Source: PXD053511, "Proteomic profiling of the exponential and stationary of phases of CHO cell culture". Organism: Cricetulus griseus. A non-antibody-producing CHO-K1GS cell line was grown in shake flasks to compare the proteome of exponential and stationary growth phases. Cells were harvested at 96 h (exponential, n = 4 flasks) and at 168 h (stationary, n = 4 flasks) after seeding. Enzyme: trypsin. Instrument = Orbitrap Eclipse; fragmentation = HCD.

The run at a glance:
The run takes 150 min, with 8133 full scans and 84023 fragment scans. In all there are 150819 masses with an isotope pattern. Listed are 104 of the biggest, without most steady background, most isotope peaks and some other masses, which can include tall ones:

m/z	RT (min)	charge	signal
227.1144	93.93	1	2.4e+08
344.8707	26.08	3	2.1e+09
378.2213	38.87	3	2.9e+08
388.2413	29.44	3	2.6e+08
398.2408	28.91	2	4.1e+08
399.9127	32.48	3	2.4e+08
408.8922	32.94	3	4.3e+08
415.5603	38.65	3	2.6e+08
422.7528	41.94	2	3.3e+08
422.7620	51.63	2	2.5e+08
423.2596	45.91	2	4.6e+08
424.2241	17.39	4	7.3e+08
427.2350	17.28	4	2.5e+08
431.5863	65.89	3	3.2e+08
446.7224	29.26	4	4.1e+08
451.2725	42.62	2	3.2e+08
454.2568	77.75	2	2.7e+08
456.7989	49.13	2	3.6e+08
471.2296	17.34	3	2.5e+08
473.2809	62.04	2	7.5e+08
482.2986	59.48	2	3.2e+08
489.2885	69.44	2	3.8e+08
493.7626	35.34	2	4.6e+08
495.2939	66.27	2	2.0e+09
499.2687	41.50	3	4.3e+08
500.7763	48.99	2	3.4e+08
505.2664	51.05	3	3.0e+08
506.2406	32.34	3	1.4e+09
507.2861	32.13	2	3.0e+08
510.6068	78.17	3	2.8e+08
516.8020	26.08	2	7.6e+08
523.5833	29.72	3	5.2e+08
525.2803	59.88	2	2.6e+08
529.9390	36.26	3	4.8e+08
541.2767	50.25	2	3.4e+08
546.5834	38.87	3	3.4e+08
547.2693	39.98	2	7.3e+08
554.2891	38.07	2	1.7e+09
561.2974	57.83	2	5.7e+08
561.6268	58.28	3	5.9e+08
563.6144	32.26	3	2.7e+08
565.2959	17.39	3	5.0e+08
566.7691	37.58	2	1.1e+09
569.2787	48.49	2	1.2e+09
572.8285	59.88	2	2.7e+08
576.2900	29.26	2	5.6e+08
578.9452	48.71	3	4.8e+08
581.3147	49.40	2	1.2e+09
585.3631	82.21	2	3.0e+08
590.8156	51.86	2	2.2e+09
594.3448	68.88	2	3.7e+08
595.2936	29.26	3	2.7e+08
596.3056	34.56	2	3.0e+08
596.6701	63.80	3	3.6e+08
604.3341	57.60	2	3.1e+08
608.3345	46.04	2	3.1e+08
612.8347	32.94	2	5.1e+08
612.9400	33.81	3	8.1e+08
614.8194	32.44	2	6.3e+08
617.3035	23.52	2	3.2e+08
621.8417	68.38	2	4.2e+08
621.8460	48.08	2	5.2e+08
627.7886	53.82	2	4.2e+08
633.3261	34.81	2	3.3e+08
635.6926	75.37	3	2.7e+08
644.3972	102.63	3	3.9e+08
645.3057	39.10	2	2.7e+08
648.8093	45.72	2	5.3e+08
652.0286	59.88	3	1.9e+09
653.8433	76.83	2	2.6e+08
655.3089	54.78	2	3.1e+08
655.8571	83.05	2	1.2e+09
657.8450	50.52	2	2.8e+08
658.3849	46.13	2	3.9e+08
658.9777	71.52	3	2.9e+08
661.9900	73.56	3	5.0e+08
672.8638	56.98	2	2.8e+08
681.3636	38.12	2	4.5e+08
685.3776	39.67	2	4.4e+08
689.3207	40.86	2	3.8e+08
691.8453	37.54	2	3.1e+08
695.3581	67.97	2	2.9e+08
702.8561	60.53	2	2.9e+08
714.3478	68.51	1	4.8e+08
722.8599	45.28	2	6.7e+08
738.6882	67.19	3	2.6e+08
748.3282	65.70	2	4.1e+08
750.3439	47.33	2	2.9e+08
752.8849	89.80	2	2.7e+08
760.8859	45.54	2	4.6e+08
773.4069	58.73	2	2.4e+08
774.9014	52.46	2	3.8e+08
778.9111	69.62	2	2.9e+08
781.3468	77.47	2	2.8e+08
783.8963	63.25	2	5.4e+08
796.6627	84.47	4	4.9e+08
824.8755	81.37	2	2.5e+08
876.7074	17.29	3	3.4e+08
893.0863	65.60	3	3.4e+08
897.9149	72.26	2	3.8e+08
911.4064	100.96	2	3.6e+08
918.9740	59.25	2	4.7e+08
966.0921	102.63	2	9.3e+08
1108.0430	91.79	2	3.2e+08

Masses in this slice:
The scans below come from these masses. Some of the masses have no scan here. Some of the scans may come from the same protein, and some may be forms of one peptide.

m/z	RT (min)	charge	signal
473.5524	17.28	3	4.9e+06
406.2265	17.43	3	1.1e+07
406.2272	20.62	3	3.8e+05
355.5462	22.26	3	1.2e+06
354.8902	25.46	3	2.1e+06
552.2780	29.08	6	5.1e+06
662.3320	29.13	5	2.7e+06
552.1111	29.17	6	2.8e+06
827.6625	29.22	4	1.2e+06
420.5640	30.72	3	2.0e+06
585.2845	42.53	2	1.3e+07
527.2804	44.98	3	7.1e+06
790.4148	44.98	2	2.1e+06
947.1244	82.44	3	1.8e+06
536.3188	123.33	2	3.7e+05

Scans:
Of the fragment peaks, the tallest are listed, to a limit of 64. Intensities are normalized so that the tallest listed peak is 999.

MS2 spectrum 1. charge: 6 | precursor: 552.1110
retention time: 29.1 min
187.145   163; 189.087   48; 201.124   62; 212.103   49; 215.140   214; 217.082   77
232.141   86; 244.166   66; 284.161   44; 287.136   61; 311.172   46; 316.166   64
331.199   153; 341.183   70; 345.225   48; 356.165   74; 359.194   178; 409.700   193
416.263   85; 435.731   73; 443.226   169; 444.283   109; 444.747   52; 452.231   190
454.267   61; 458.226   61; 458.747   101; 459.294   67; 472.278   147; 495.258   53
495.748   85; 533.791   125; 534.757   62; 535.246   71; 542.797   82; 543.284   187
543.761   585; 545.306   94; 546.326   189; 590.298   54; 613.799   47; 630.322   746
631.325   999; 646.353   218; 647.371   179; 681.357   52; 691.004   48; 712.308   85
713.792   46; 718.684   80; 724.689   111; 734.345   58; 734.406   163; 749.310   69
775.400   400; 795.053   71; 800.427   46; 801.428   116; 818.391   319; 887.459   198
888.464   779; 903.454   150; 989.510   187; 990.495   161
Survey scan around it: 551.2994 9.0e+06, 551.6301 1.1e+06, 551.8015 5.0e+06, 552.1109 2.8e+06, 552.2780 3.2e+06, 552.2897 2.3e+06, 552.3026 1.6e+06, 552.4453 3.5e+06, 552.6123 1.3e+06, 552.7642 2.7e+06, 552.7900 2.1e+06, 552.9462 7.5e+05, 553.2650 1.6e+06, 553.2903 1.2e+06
Candidate: QTFTHNPLLQHNPNHPPNTPNSSSTSSKPK (prob. 60%)
Source protein: Mitochondrial inner membrane protein OXA1L (Oxa1l, G3HRC8), if the peptide is right
Annotated peaks: {"212.103": "b2-H2O", "244.166": "y2", "356.165": "b6-H2O^2+", "359.194": "y7-NH3^2+", "459.294": "y4", "546.326": "y5", "647.371": "y6", "712.308": "b6-NH3", "734.406": "y7"}
Probably co-isolated: ITSGIPQTER [z=2] - b2 215.140, b5 472.278, y5 630.322, y7 800.427, y8 887.459

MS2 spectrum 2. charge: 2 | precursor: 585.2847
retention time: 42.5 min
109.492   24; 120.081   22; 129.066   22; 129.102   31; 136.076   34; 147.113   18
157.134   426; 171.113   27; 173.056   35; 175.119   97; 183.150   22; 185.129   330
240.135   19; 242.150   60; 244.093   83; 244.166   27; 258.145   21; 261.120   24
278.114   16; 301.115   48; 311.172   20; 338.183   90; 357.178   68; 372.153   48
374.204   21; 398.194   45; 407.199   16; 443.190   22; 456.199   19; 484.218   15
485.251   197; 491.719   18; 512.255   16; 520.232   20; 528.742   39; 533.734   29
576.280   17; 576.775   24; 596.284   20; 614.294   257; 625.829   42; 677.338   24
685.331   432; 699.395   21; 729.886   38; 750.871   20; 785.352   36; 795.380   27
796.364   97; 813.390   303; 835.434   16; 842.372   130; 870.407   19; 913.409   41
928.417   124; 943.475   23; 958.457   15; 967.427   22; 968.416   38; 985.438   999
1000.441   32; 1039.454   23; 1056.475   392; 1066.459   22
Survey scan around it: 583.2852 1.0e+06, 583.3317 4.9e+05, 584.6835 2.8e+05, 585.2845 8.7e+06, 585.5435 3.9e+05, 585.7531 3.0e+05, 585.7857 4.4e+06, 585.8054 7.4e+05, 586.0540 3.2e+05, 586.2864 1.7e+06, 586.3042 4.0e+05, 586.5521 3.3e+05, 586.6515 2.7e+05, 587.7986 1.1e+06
Candidate: LAGDQAEFYR (prob. 99%)
Source protein: Mitochondrial inner membrane protein OXA1L (Oxa1l, G3HRC8)
Annotated peaks: {"120.081": "immonium F", "129.066": "internal AG", "136.076": "immonium Y", "157.134": "a2", "173.056": "internal GD", "175.119": "y1", "185.129": "b2", "242.150": "b3", "244.093": "internal DQ", "301.115": "internal GDQ", "338.183": "y2", "357.178": "b4", "372.153": "internal AGDQ", "398.194": "y6-H2O^2+", "407.199": "y6^2+", "456.199": "y7-NH3^2+", "484.218": "y8-H2O^2+", "485.251": "y3", "520.232": "y9-NH3^2+", "528.742": "y9^2+", "576.280": "p-H2O^2+", "576.775": "p-NH3^2+", "596.284": "y4-H2O", "614.294": "y4", "685.331": "y5", "795.380": "y6-H2O", "796.364": "y6-NH3", "813.390": "y6", "928.417": "y7", "967.427": "y8-H2O", "968.416": "y8-NH3", "985.438": "y8", "1039.454": "y9-NH3", "1056.475": "y9"}

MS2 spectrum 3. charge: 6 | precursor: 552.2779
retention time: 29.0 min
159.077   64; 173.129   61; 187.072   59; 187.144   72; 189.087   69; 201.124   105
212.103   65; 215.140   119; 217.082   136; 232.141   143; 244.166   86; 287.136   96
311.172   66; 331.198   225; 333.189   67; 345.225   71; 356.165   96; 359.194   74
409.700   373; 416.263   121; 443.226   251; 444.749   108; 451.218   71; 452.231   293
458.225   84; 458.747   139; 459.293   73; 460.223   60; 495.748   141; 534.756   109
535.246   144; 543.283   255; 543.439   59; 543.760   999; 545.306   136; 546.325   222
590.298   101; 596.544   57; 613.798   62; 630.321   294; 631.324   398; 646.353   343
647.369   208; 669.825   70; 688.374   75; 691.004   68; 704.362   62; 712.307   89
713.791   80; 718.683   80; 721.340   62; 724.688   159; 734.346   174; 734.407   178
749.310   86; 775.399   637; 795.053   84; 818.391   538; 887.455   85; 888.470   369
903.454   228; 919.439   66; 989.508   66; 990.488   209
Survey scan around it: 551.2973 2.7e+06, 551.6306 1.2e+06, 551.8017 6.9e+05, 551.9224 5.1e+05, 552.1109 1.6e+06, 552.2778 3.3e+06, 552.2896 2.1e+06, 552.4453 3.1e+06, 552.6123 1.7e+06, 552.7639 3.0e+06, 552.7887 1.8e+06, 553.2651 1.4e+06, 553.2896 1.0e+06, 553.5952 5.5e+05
Candidate: QTFTHNPLLQHNPNHPPNTPNSSSTSSKPK isolated at M+1 (prob. 55%)
Source protein: Mitochondrial inner membrane protein OXA1L (Oxa1l, G3HRC8), if the peptide is right
Annotated peaks: {"212.103": "b2-H2O", "244.166": "y2", "356.165": "b6-H2O^2+", "359.194": "y7-NH3^2+", "459.293": "y4", "460.223": "b4-H2O", "546.325": "y5", "647.369": "y6", "712.307": "b6-NH3", "734.407": "y7"}

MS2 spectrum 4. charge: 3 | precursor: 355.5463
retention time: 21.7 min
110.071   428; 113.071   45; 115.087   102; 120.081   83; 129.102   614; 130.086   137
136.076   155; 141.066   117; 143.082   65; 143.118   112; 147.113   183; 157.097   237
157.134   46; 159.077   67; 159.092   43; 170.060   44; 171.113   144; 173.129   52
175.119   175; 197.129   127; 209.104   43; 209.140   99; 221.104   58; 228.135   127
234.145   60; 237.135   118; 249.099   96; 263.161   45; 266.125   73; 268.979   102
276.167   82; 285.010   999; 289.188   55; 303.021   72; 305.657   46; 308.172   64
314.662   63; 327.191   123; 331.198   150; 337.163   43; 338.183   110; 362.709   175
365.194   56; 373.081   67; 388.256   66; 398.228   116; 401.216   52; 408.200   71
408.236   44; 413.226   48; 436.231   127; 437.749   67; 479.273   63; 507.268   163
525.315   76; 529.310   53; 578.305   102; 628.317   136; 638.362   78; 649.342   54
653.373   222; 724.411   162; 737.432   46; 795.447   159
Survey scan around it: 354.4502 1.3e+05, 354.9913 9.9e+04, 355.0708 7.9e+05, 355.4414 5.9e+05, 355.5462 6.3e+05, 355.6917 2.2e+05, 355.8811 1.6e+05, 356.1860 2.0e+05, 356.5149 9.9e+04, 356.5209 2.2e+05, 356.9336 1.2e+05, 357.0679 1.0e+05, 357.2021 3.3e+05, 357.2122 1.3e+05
Candidate: LGVAAGAHVAAK (prob. 99%)
Source protein: Polynucleotide 5'-hydroxyl-kinase NOL9 (A0A8C2QN95)
Annotated peaks: {"110.071": "immonium H", "129.102": "y1-H2O", "130.086": "y1-NH3", "143.118": "a2", "147.113": "y1", "171.113": "b2", "228.135": "internal GVA", "263.161": "y5^2+", "266.125": "internal GAH", "289.188": "y3", "308.172": "internal AHV", "327.191": "y7^2+", "337.163": "internal AGAH", "362.709": "y8^2+", "365.194": "internal GAHV", "388.256": "y4", "398.228": "y9^2+", "525.315": "y5", "653.373": "y7", "724.411": "y8", "795.447": "y9"}

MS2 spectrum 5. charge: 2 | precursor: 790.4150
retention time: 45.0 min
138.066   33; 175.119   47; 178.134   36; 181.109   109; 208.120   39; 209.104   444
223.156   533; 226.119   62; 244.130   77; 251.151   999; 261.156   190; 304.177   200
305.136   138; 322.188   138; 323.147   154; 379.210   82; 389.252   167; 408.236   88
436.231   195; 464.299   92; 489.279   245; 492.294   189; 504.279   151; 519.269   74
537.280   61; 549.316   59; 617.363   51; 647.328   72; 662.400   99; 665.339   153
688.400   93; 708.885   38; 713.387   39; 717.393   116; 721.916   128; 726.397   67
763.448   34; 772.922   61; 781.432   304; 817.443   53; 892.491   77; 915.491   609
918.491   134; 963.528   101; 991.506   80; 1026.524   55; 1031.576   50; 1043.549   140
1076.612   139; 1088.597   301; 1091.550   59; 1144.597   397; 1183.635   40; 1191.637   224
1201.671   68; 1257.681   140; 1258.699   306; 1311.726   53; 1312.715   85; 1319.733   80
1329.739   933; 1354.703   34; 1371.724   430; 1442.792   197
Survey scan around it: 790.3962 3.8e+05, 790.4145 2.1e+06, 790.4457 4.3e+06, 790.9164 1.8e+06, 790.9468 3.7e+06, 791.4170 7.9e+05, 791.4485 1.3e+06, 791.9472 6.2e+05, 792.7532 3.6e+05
Candidate: HANITQPTLDLGSGR (prob. 99%)
Source protein: Polynucleotide 5'-hydroxyl-kinase NOL9 (A0A8C2QN95)
Annotated peaks: {"175.119": "y1", "181.109": "a2", "209.104": "b2", "305.136": "b3-H2O", "323.147": "b3", "408.236": "a4", "436.231": "b4", "489.279": "y5", "519.269": "b5-H2O", "537.280": "b5", "647.328": "b6-H2O", "665.339": "b6", "717.393": "y7", "915.491": "y9", "1026.524": "y10-NH3", "1043.549": "y10", "1091.550": "b10", "1144.597": "y11", "1257.681": "y12", "1354.703": "y13-NH3", "1371.724": "y13"}
Probably co-isolated: HLAGLGLTEAIDKNK [z=2] - b2 251.151, y2 261.156, b3 322.188, b4 379.210, y3 389.252, b5 492.294, y4 504.279, b6 549.316, y5 617.363, b7 662.400, y6 688.400, b8 763.448, y7 817.443, b9 892.491, y8 918.491, b10 963.528, y9 1031.576, b11 1076.612, y10 1088.597, b12 1191.637, y12 1258.699, b13 1319.733, y13 1329.739

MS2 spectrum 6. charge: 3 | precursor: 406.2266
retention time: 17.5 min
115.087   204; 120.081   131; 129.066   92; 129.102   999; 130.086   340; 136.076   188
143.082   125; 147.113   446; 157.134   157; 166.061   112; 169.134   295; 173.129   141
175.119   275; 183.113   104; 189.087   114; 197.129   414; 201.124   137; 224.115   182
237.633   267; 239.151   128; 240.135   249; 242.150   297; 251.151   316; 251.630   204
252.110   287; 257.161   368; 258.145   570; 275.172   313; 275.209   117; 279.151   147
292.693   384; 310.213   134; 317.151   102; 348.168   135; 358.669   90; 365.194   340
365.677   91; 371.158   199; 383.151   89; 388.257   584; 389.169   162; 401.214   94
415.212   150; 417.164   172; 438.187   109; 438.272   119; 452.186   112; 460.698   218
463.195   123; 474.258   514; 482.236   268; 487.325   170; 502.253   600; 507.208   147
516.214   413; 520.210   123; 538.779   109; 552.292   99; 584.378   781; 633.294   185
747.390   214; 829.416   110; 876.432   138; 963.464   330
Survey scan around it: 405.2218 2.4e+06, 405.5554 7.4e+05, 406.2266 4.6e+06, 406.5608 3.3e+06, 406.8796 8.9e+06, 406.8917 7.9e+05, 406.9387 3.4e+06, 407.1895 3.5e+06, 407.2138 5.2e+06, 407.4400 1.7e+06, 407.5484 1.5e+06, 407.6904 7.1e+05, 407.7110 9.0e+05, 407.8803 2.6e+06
Candidate: IHNHMPVIQK (prob. 99%)
Source protein: Mitochondrial inner membrane protein OXA1L (Oxa1l, G3HRC8)
Annotated peaks: {"129.102": "y1-H2O", "130.086": "y1-NH3", "147.113": "y1", "251.151": "b2", "251.630": "b4^2+", "257.161": "y2-H2O", "258.145": "y2-NH3", "275.172": "y2", "292.693": "y5^2+", "310.213": "internal PVI", "317.151": "b5^2+", "348.168": "b3-NH3", "365.194": "b3", "365.677": "b6^2+", "383.151": "internal NHM", "388.257": "y3", "389.169": "internal HNH", "415.212": "b7^2+", "438.272": "internal PVIQ", "474.258": "a4", "487.325": "y4", "502.253": "b4", "520.210": "internal HNHM", "552.292": "y9^2+", "584.378": "y5", "633.294": "b5", "829.416": "b7"}

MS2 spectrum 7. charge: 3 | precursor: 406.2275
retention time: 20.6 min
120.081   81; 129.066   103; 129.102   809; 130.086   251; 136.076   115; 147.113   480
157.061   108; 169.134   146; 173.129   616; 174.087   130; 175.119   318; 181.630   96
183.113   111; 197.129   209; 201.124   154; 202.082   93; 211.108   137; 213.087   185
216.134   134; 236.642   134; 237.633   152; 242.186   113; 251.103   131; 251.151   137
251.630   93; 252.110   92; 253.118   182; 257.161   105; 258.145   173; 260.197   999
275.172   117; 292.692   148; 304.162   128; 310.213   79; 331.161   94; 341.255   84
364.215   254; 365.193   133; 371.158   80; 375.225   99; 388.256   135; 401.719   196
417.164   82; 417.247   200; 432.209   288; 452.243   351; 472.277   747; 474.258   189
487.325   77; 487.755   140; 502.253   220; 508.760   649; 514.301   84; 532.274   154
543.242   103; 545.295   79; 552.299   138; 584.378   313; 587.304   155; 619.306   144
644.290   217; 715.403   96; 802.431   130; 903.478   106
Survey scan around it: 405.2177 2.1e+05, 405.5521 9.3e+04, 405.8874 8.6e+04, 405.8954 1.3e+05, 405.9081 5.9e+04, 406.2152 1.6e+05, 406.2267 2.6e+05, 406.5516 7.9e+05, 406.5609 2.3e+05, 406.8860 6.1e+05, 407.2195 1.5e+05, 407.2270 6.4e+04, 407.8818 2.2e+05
Same precursor as scan 6, but 3 min later. Shared peaks include scan 6's b4, b4^2+, y1, y2, y3, y4, y5 and y5^2+.
Candidate: IHNHMPVIQK (prob. 99%)
Source protein: Mitochondrial inner membrane protein OXA1L (Oxa1l, G3HRC8)
Annotated peaks: {"129.102": "y1-H2O", "130.086": "y1-NH3", "147.113": "y1", "251.151": "b2", "251.630": "b4^2+", "257.161": "y2-H2O", "258.145": "y2-NH3", "275.172": "y2", "292.692": "y5^2+", "365.193": "b3", "388.256": "y3", "474.258": "a4", "487.325": "y4", "502.253": "b4", "584.378": "y5"}
Probably co-isolated: KIVQQSDLER [z=3] - y1 175.119, b2 242.186, y2 304.162, b3 341.255, y3 417.247, y4 532.274, y5 619.306

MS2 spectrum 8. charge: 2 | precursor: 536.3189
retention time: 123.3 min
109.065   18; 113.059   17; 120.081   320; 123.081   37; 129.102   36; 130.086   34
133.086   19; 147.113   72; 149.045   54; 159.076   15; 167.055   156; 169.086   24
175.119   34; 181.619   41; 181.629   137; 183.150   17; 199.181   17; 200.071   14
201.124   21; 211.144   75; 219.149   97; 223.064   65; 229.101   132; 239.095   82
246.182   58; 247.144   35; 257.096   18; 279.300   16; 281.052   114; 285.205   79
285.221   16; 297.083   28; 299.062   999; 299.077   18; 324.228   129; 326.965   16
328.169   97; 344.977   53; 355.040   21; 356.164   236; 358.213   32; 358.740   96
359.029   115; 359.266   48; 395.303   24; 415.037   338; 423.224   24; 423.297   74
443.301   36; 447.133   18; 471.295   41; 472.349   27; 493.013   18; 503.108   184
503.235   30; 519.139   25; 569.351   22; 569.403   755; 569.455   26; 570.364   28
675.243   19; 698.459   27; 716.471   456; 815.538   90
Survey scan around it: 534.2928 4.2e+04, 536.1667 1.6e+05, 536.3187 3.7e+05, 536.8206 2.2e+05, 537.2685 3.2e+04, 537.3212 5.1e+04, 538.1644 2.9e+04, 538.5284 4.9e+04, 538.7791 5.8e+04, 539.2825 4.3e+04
Candidate: C(pyrocam)LVFPLIVK (prob. 75%)
Source protein: Mitochondrial inner membrane protein OXA1L (Oxa1l, G3HRC8), if the peptide is right
Annotated peaks: {"120.081": "immonium F", "129.102": "y1-H2O", "130.086": "y1-NH3", "147.113": "y1", "183.150": "internal PL-CO", "211.144": "internal PL", "219.149": "internal VF-CO", "229.101": "a2", "246.182": "y2", "247.144": "internal VF", "257.096": "b2", "285.205": "y5^2+", "324.228": "internal PLI", "328.169": "a3", "356.164": "b3", "358.213": "internal FPL", "358.740": "y6^2+", "359.266": "y3", "423.297": "internal PLIV", "471.295": "internal FPLI", "472.349": "y4", "503.235": "b4", "569.403": "y5", "716.471": "y6", "815.538": "y7"}

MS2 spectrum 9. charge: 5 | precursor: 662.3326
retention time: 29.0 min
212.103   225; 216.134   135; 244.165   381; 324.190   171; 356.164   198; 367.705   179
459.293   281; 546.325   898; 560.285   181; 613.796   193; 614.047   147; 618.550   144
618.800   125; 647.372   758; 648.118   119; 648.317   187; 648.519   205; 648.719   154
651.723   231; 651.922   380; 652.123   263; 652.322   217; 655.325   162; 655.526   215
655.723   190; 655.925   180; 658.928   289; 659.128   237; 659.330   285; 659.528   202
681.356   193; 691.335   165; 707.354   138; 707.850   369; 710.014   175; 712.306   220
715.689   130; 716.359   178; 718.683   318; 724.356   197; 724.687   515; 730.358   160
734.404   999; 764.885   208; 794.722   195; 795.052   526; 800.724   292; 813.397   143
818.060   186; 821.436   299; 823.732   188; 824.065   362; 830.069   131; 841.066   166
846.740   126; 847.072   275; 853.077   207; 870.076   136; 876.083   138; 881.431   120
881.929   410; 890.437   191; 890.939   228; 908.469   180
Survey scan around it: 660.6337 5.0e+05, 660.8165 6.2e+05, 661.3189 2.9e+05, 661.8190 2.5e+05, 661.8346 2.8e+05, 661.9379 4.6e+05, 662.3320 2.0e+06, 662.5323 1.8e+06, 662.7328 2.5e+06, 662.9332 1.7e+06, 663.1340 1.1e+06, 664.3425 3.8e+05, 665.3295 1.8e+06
Candidate: QTFTHNPLLQHNPNHPPNTPNSSSTSSKPK (prob. 90%)
Source protein: Mitochondrial inner membrane protein OXA1L (Oxa1l, G3HRC8)
Annotated peaks: {"212.103": "b2-H2O", "216.134": "internal SK", "244.165": "y2", "324.190": "y6^2+", "356.164": "b6-H2O^2+", "367.705": "y7^2+", "459.293": "y4", "546.325": "y5", "560.285": "y11^2+", "647.372": "y6", "658.928": "p-NH3^5+", "659.128": "p-NH3^5+ isotope", "659.330": "p-NH3^5+ 2nd isotope", "659.528": "p-NH3^5+ 3rd isotope", "707.354": "b12-H2O^2+", "707.850": "b12-NH3^2+", "710.014": "y20^3+", "712.306": "b6-NH3", "716.359": "b12^2+", "730.358": "b19^3+", "734.404": "y7", "764.885": "b13^2+", "800.724": "b21^3+", "813.397": "b14-NH3^2+", "821.436": "y8", "881.431": "b15-H2O^2+", "881.929": "b15-NH3^2+", "890.437": "b15^2+", "890.939": "b15^2+ isotope", "908.469": "y9"}

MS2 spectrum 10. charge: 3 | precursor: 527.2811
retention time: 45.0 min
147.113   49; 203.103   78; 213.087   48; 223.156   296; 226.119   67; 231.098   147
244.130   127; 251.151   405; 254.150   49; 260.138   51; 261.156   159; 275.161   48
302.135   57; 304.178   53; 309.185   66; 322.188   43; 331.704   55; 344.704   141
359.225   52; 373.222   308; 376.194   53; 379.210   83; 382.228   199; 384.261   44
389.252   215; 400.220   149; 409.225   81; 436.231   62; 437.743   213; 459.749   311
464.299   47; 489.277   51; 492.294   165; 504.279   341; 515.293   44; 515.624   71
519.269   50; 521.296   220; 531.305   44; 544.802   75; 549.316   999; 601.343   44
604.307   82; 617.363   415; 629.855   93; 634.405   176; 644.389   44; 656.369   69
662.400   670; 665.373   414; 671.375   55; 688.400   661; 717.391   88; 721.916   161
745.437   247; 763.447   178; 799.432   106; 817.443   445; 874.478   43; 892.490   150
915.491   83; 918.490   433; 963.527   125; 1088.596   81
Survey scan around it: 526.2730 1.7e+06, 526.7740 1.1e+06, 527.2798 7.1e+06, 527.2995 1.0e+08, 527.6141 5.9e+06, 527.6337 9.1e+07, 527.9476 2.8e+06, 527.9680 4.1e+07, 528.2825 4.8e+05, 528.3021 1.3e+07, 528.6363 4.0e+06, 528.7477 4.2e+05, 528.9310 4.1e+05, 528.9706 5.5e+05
The same neutral mass as scan 5, in a different charge state and at about the same time. Recurring here: scan 5's b4, y5, y7 and y9.
Candidate: HANITQPTLDLGSGR (prob. 90%)
Source protein: Polynucleotide 5'-hydroxyl-kinase NOL9 (A0A8C2QN95)
Annotated peaks: {"260.138": "b5-H2O^2+", "376.194": "y4", "436.231": "b4", "489.277": "y5", "519.269": "b5-H2O", "604.307": "y6", "717.391": "y7", "915.491": "y9"}
Probably co-isolated: HLAGLGLTEAIDKNK [z=3] - y1 147.113, b2 251.151, y2 261.156, b3 322.188, b4 379.210, y3 389.252, b5 492.294, y4 504.279, b6 549.316, y5 617.363, b7 662.400, y6 688.400, b8 763.447, y7 817.443, b9 892.490, y8 918.490, b10 963.527, y10 1088.596

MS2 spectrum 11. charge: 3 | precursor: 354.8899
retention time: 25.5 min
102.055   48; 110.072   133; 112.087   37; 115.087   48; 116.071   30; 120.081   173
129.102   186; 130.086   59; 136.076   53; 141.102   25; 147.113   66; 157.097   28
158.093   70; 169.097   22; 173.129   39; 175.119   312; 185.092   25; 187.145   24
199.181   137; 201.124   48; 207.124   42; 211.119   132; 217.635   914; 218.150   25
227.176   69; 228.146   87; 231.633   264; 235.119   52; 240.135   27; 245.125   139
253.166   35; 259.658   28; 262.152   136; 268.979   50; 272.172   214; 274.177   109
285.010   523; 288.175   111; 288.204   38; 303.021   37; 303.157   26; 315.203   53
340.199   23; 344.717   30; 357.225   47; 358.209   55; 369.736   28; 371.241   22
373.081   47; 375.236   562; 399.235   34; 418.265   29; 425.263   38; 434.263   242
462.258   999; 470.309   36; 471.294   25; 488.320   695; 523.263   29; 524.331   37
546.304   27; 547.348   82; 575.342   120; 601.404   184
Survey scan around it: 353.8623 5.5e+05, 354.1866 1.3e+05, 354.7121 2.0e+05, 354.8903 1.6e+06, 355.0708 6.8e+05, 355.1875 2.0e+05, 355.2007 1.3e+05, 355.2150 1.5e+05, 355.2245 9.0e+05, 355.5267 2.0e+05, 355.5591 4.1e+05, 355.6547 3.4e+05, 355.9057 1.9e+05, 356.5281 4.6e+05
Candidate: ARPHLLLSR (prob. 99%)
Source protein: Polynucleotide 5'-hydroxyl-kinase NOL9 (A0A8C2QN95)
Annotated peaks: {"110.072": "immonium H", "112.087": "immonium R-NH3", "158.093": "y1-NH3", "173.129": "internal LS-CO", "175.119": "y1", "199.181": "internal LL-CO", "201.124": "internal LS", "207.124": "internal PH-CO", "211.119": "b2-NH3", "227.176": "internal LL", "228.146": "b2", "231.633": "b4^2+", "235.119": "internal PH", "245.125": "y2-NH3", "262.152": "y2", "288.175": "b5^2+", "344.717": "b6^2+", "357.225": "y3-H2O", "358.209": "y3-NH3", "369.736": "y6^2+", "375.236": "y3", "418.265": "y7^2+", "434.263": "a4", "462.258": "b4", "470.309": "y4-H2O", "471.294": "y4-NH3", "488.320": "y4", "547.348": "a5", "575.342": "b5", "601.404": "y5"}

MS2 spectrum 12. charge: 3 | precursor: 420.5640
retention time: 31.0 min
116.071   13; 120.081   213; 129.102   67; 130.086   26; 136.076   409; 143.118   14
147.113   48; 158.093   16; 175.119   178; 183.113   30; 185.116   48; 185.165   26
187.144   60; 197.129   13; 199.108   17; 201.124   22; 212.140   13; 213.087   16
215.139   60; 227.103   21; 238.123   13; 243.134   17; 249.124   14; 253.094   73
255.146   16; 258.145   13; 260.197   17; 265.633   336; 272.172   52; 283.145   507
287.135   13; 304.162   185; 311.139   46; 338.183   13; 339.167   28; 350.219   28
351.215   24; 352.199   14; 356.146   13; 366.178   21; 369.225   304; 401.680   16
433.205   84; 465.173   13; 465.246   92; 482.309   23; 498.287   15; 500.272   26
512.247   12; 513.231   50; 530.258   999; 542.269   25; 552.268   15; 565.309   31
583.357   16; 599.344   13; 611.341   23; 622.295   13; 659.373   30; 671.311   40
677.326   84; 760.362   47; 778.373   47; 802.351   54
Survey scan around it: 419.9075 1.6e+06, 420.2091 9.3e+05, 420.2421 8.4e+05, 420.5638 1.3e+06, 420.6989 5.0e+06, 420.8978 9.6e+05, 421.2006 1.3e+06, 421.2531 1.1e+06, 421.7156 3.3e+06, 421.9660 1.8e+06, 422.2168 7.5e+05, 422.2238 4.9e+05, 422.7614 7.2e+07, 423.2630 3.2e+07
Candidate: VIHDPDTLPPR (prob. 99%)
Source protein: Mitochondrial inner membrane protein OXA1L (Oxa1l, G3HRC8)
Annotated peaks: {"158.093": "y1-NH3", "175.119": "y1", "185.116": "y3^2+", "185.165": "a2", "255.146": "y2-NH3", "272.172": "y2", "304.162": "y8^3+", "339.167": "b6^2+", "350.219": "b3", "351.215": "y3-H2O", "352.199": "y3-NH3", "366.178": "internal IHD", "369.225": "y3", "465.173": "internal HDPD", "465.246": "b4", "482.309": "y4", "583.357": "y5", "677.326": "b6", "760.362": "b7-H2O", "778.373": "b7"}

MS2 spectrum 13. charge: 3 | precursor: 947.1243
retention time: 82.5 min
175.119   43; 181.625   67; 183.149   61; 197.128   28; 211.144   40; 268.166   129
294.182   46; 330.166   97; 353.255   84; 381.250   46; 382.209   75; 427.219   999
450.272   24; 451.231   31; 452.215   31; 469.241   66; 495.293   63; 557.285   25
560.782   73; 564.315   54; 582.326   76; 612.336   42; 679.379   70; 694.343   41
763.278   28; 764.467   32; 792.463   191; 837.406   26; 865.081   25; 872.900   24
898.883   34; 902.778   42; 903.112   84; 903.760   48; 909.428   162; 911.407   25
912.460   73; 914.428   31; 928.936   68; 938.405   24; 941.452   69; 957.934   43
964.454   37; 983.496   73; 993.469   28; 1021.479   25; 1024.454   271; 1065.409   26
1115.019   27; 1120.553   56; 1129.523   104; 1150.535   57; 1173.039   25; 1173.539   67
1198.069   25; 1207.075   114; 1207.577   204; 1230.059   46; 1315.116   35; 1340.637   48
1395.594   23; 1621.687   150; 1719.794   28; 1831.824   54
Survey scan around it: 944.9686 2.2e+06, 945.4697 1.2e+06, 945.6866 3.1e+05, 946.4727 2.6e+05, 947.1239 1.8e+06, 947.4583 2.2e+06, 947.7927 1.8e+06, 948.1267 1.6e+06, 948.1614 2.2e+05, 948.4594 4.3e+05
Candidate: no peptide assigned

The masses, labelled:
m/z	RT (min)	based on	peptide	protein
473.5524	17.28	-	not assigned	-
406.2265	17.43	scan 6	IHNHMPVIQK	Oxa1l
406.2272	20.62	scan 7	IHNHMPVIQK	Oxa1l
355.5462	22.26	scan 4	LGVAAGAHVAAK	Polynucleotide 5'-hydroxyl-kinase NOL9 (A0A8C2QN95)
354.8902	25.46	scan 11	ARPHLLLSR	Polynucleotide 5'-hydroxyl-kinase NOL9 (A0A8C2QN95)
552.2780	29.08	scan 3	QTFTHNPLLQHNPNHPPNTPNSSSTSSKPK isolated at M+1 (uncertain)	Oxa1l, if the peptide is right
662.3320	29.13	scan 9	QTFTHNPLLQHNPNHPPNTPNSSSTSSKPK	Oxa1l
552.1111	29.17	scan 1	QTFTHNPLLQHNPNHPPNTPNSSSTSSKPK (uncertain)	Oxa1l, if the peptide is right
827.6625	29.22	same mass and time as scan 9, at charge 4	QTFTHNPLLQHNPNHPPNTPNSSSTSSKPK	Oxa1l
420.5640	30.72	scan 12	VIHDPDTLPPR	Oxa1l
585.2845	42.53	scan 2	LAGDQAEFYR	Oxa1l
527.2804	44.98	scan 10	HANITQPTLDLGSGR	Polynucleotide 5'-hydroxyl-kinase NOL9 (A0A8C2QN95)
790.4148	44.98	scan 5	HANITQPTLDLGSGR	Polynucleotide 5'-hydroxyl-kinase NOL9 (A0A8C2QN95)
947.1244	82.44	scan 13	not assigned	-
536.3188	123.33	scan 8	C(pyrocam)LVFPLIVK (uncertain)	Oxa1l, if the peptide is right

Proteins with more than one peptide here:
- Scans 2, 6, 7, 9 and 12: 4 peptides of Mitochondrial inner membrane protein OXA1L (Oxa1l, G3HRC8). These scans cover residues 165-174, 184-193, 344-354 and 395-424 of its 433 residues. Scans 1, 3 and 8 may belong here too.
- Scans 4, 5, 10 and 11: 3 peptides of Polynucleotide 5'-hydroxyl-kinase NOL9 (A0A8C2QN95). These scans cover residues 146-154, 187-198 and 251-265 of its 836 residues.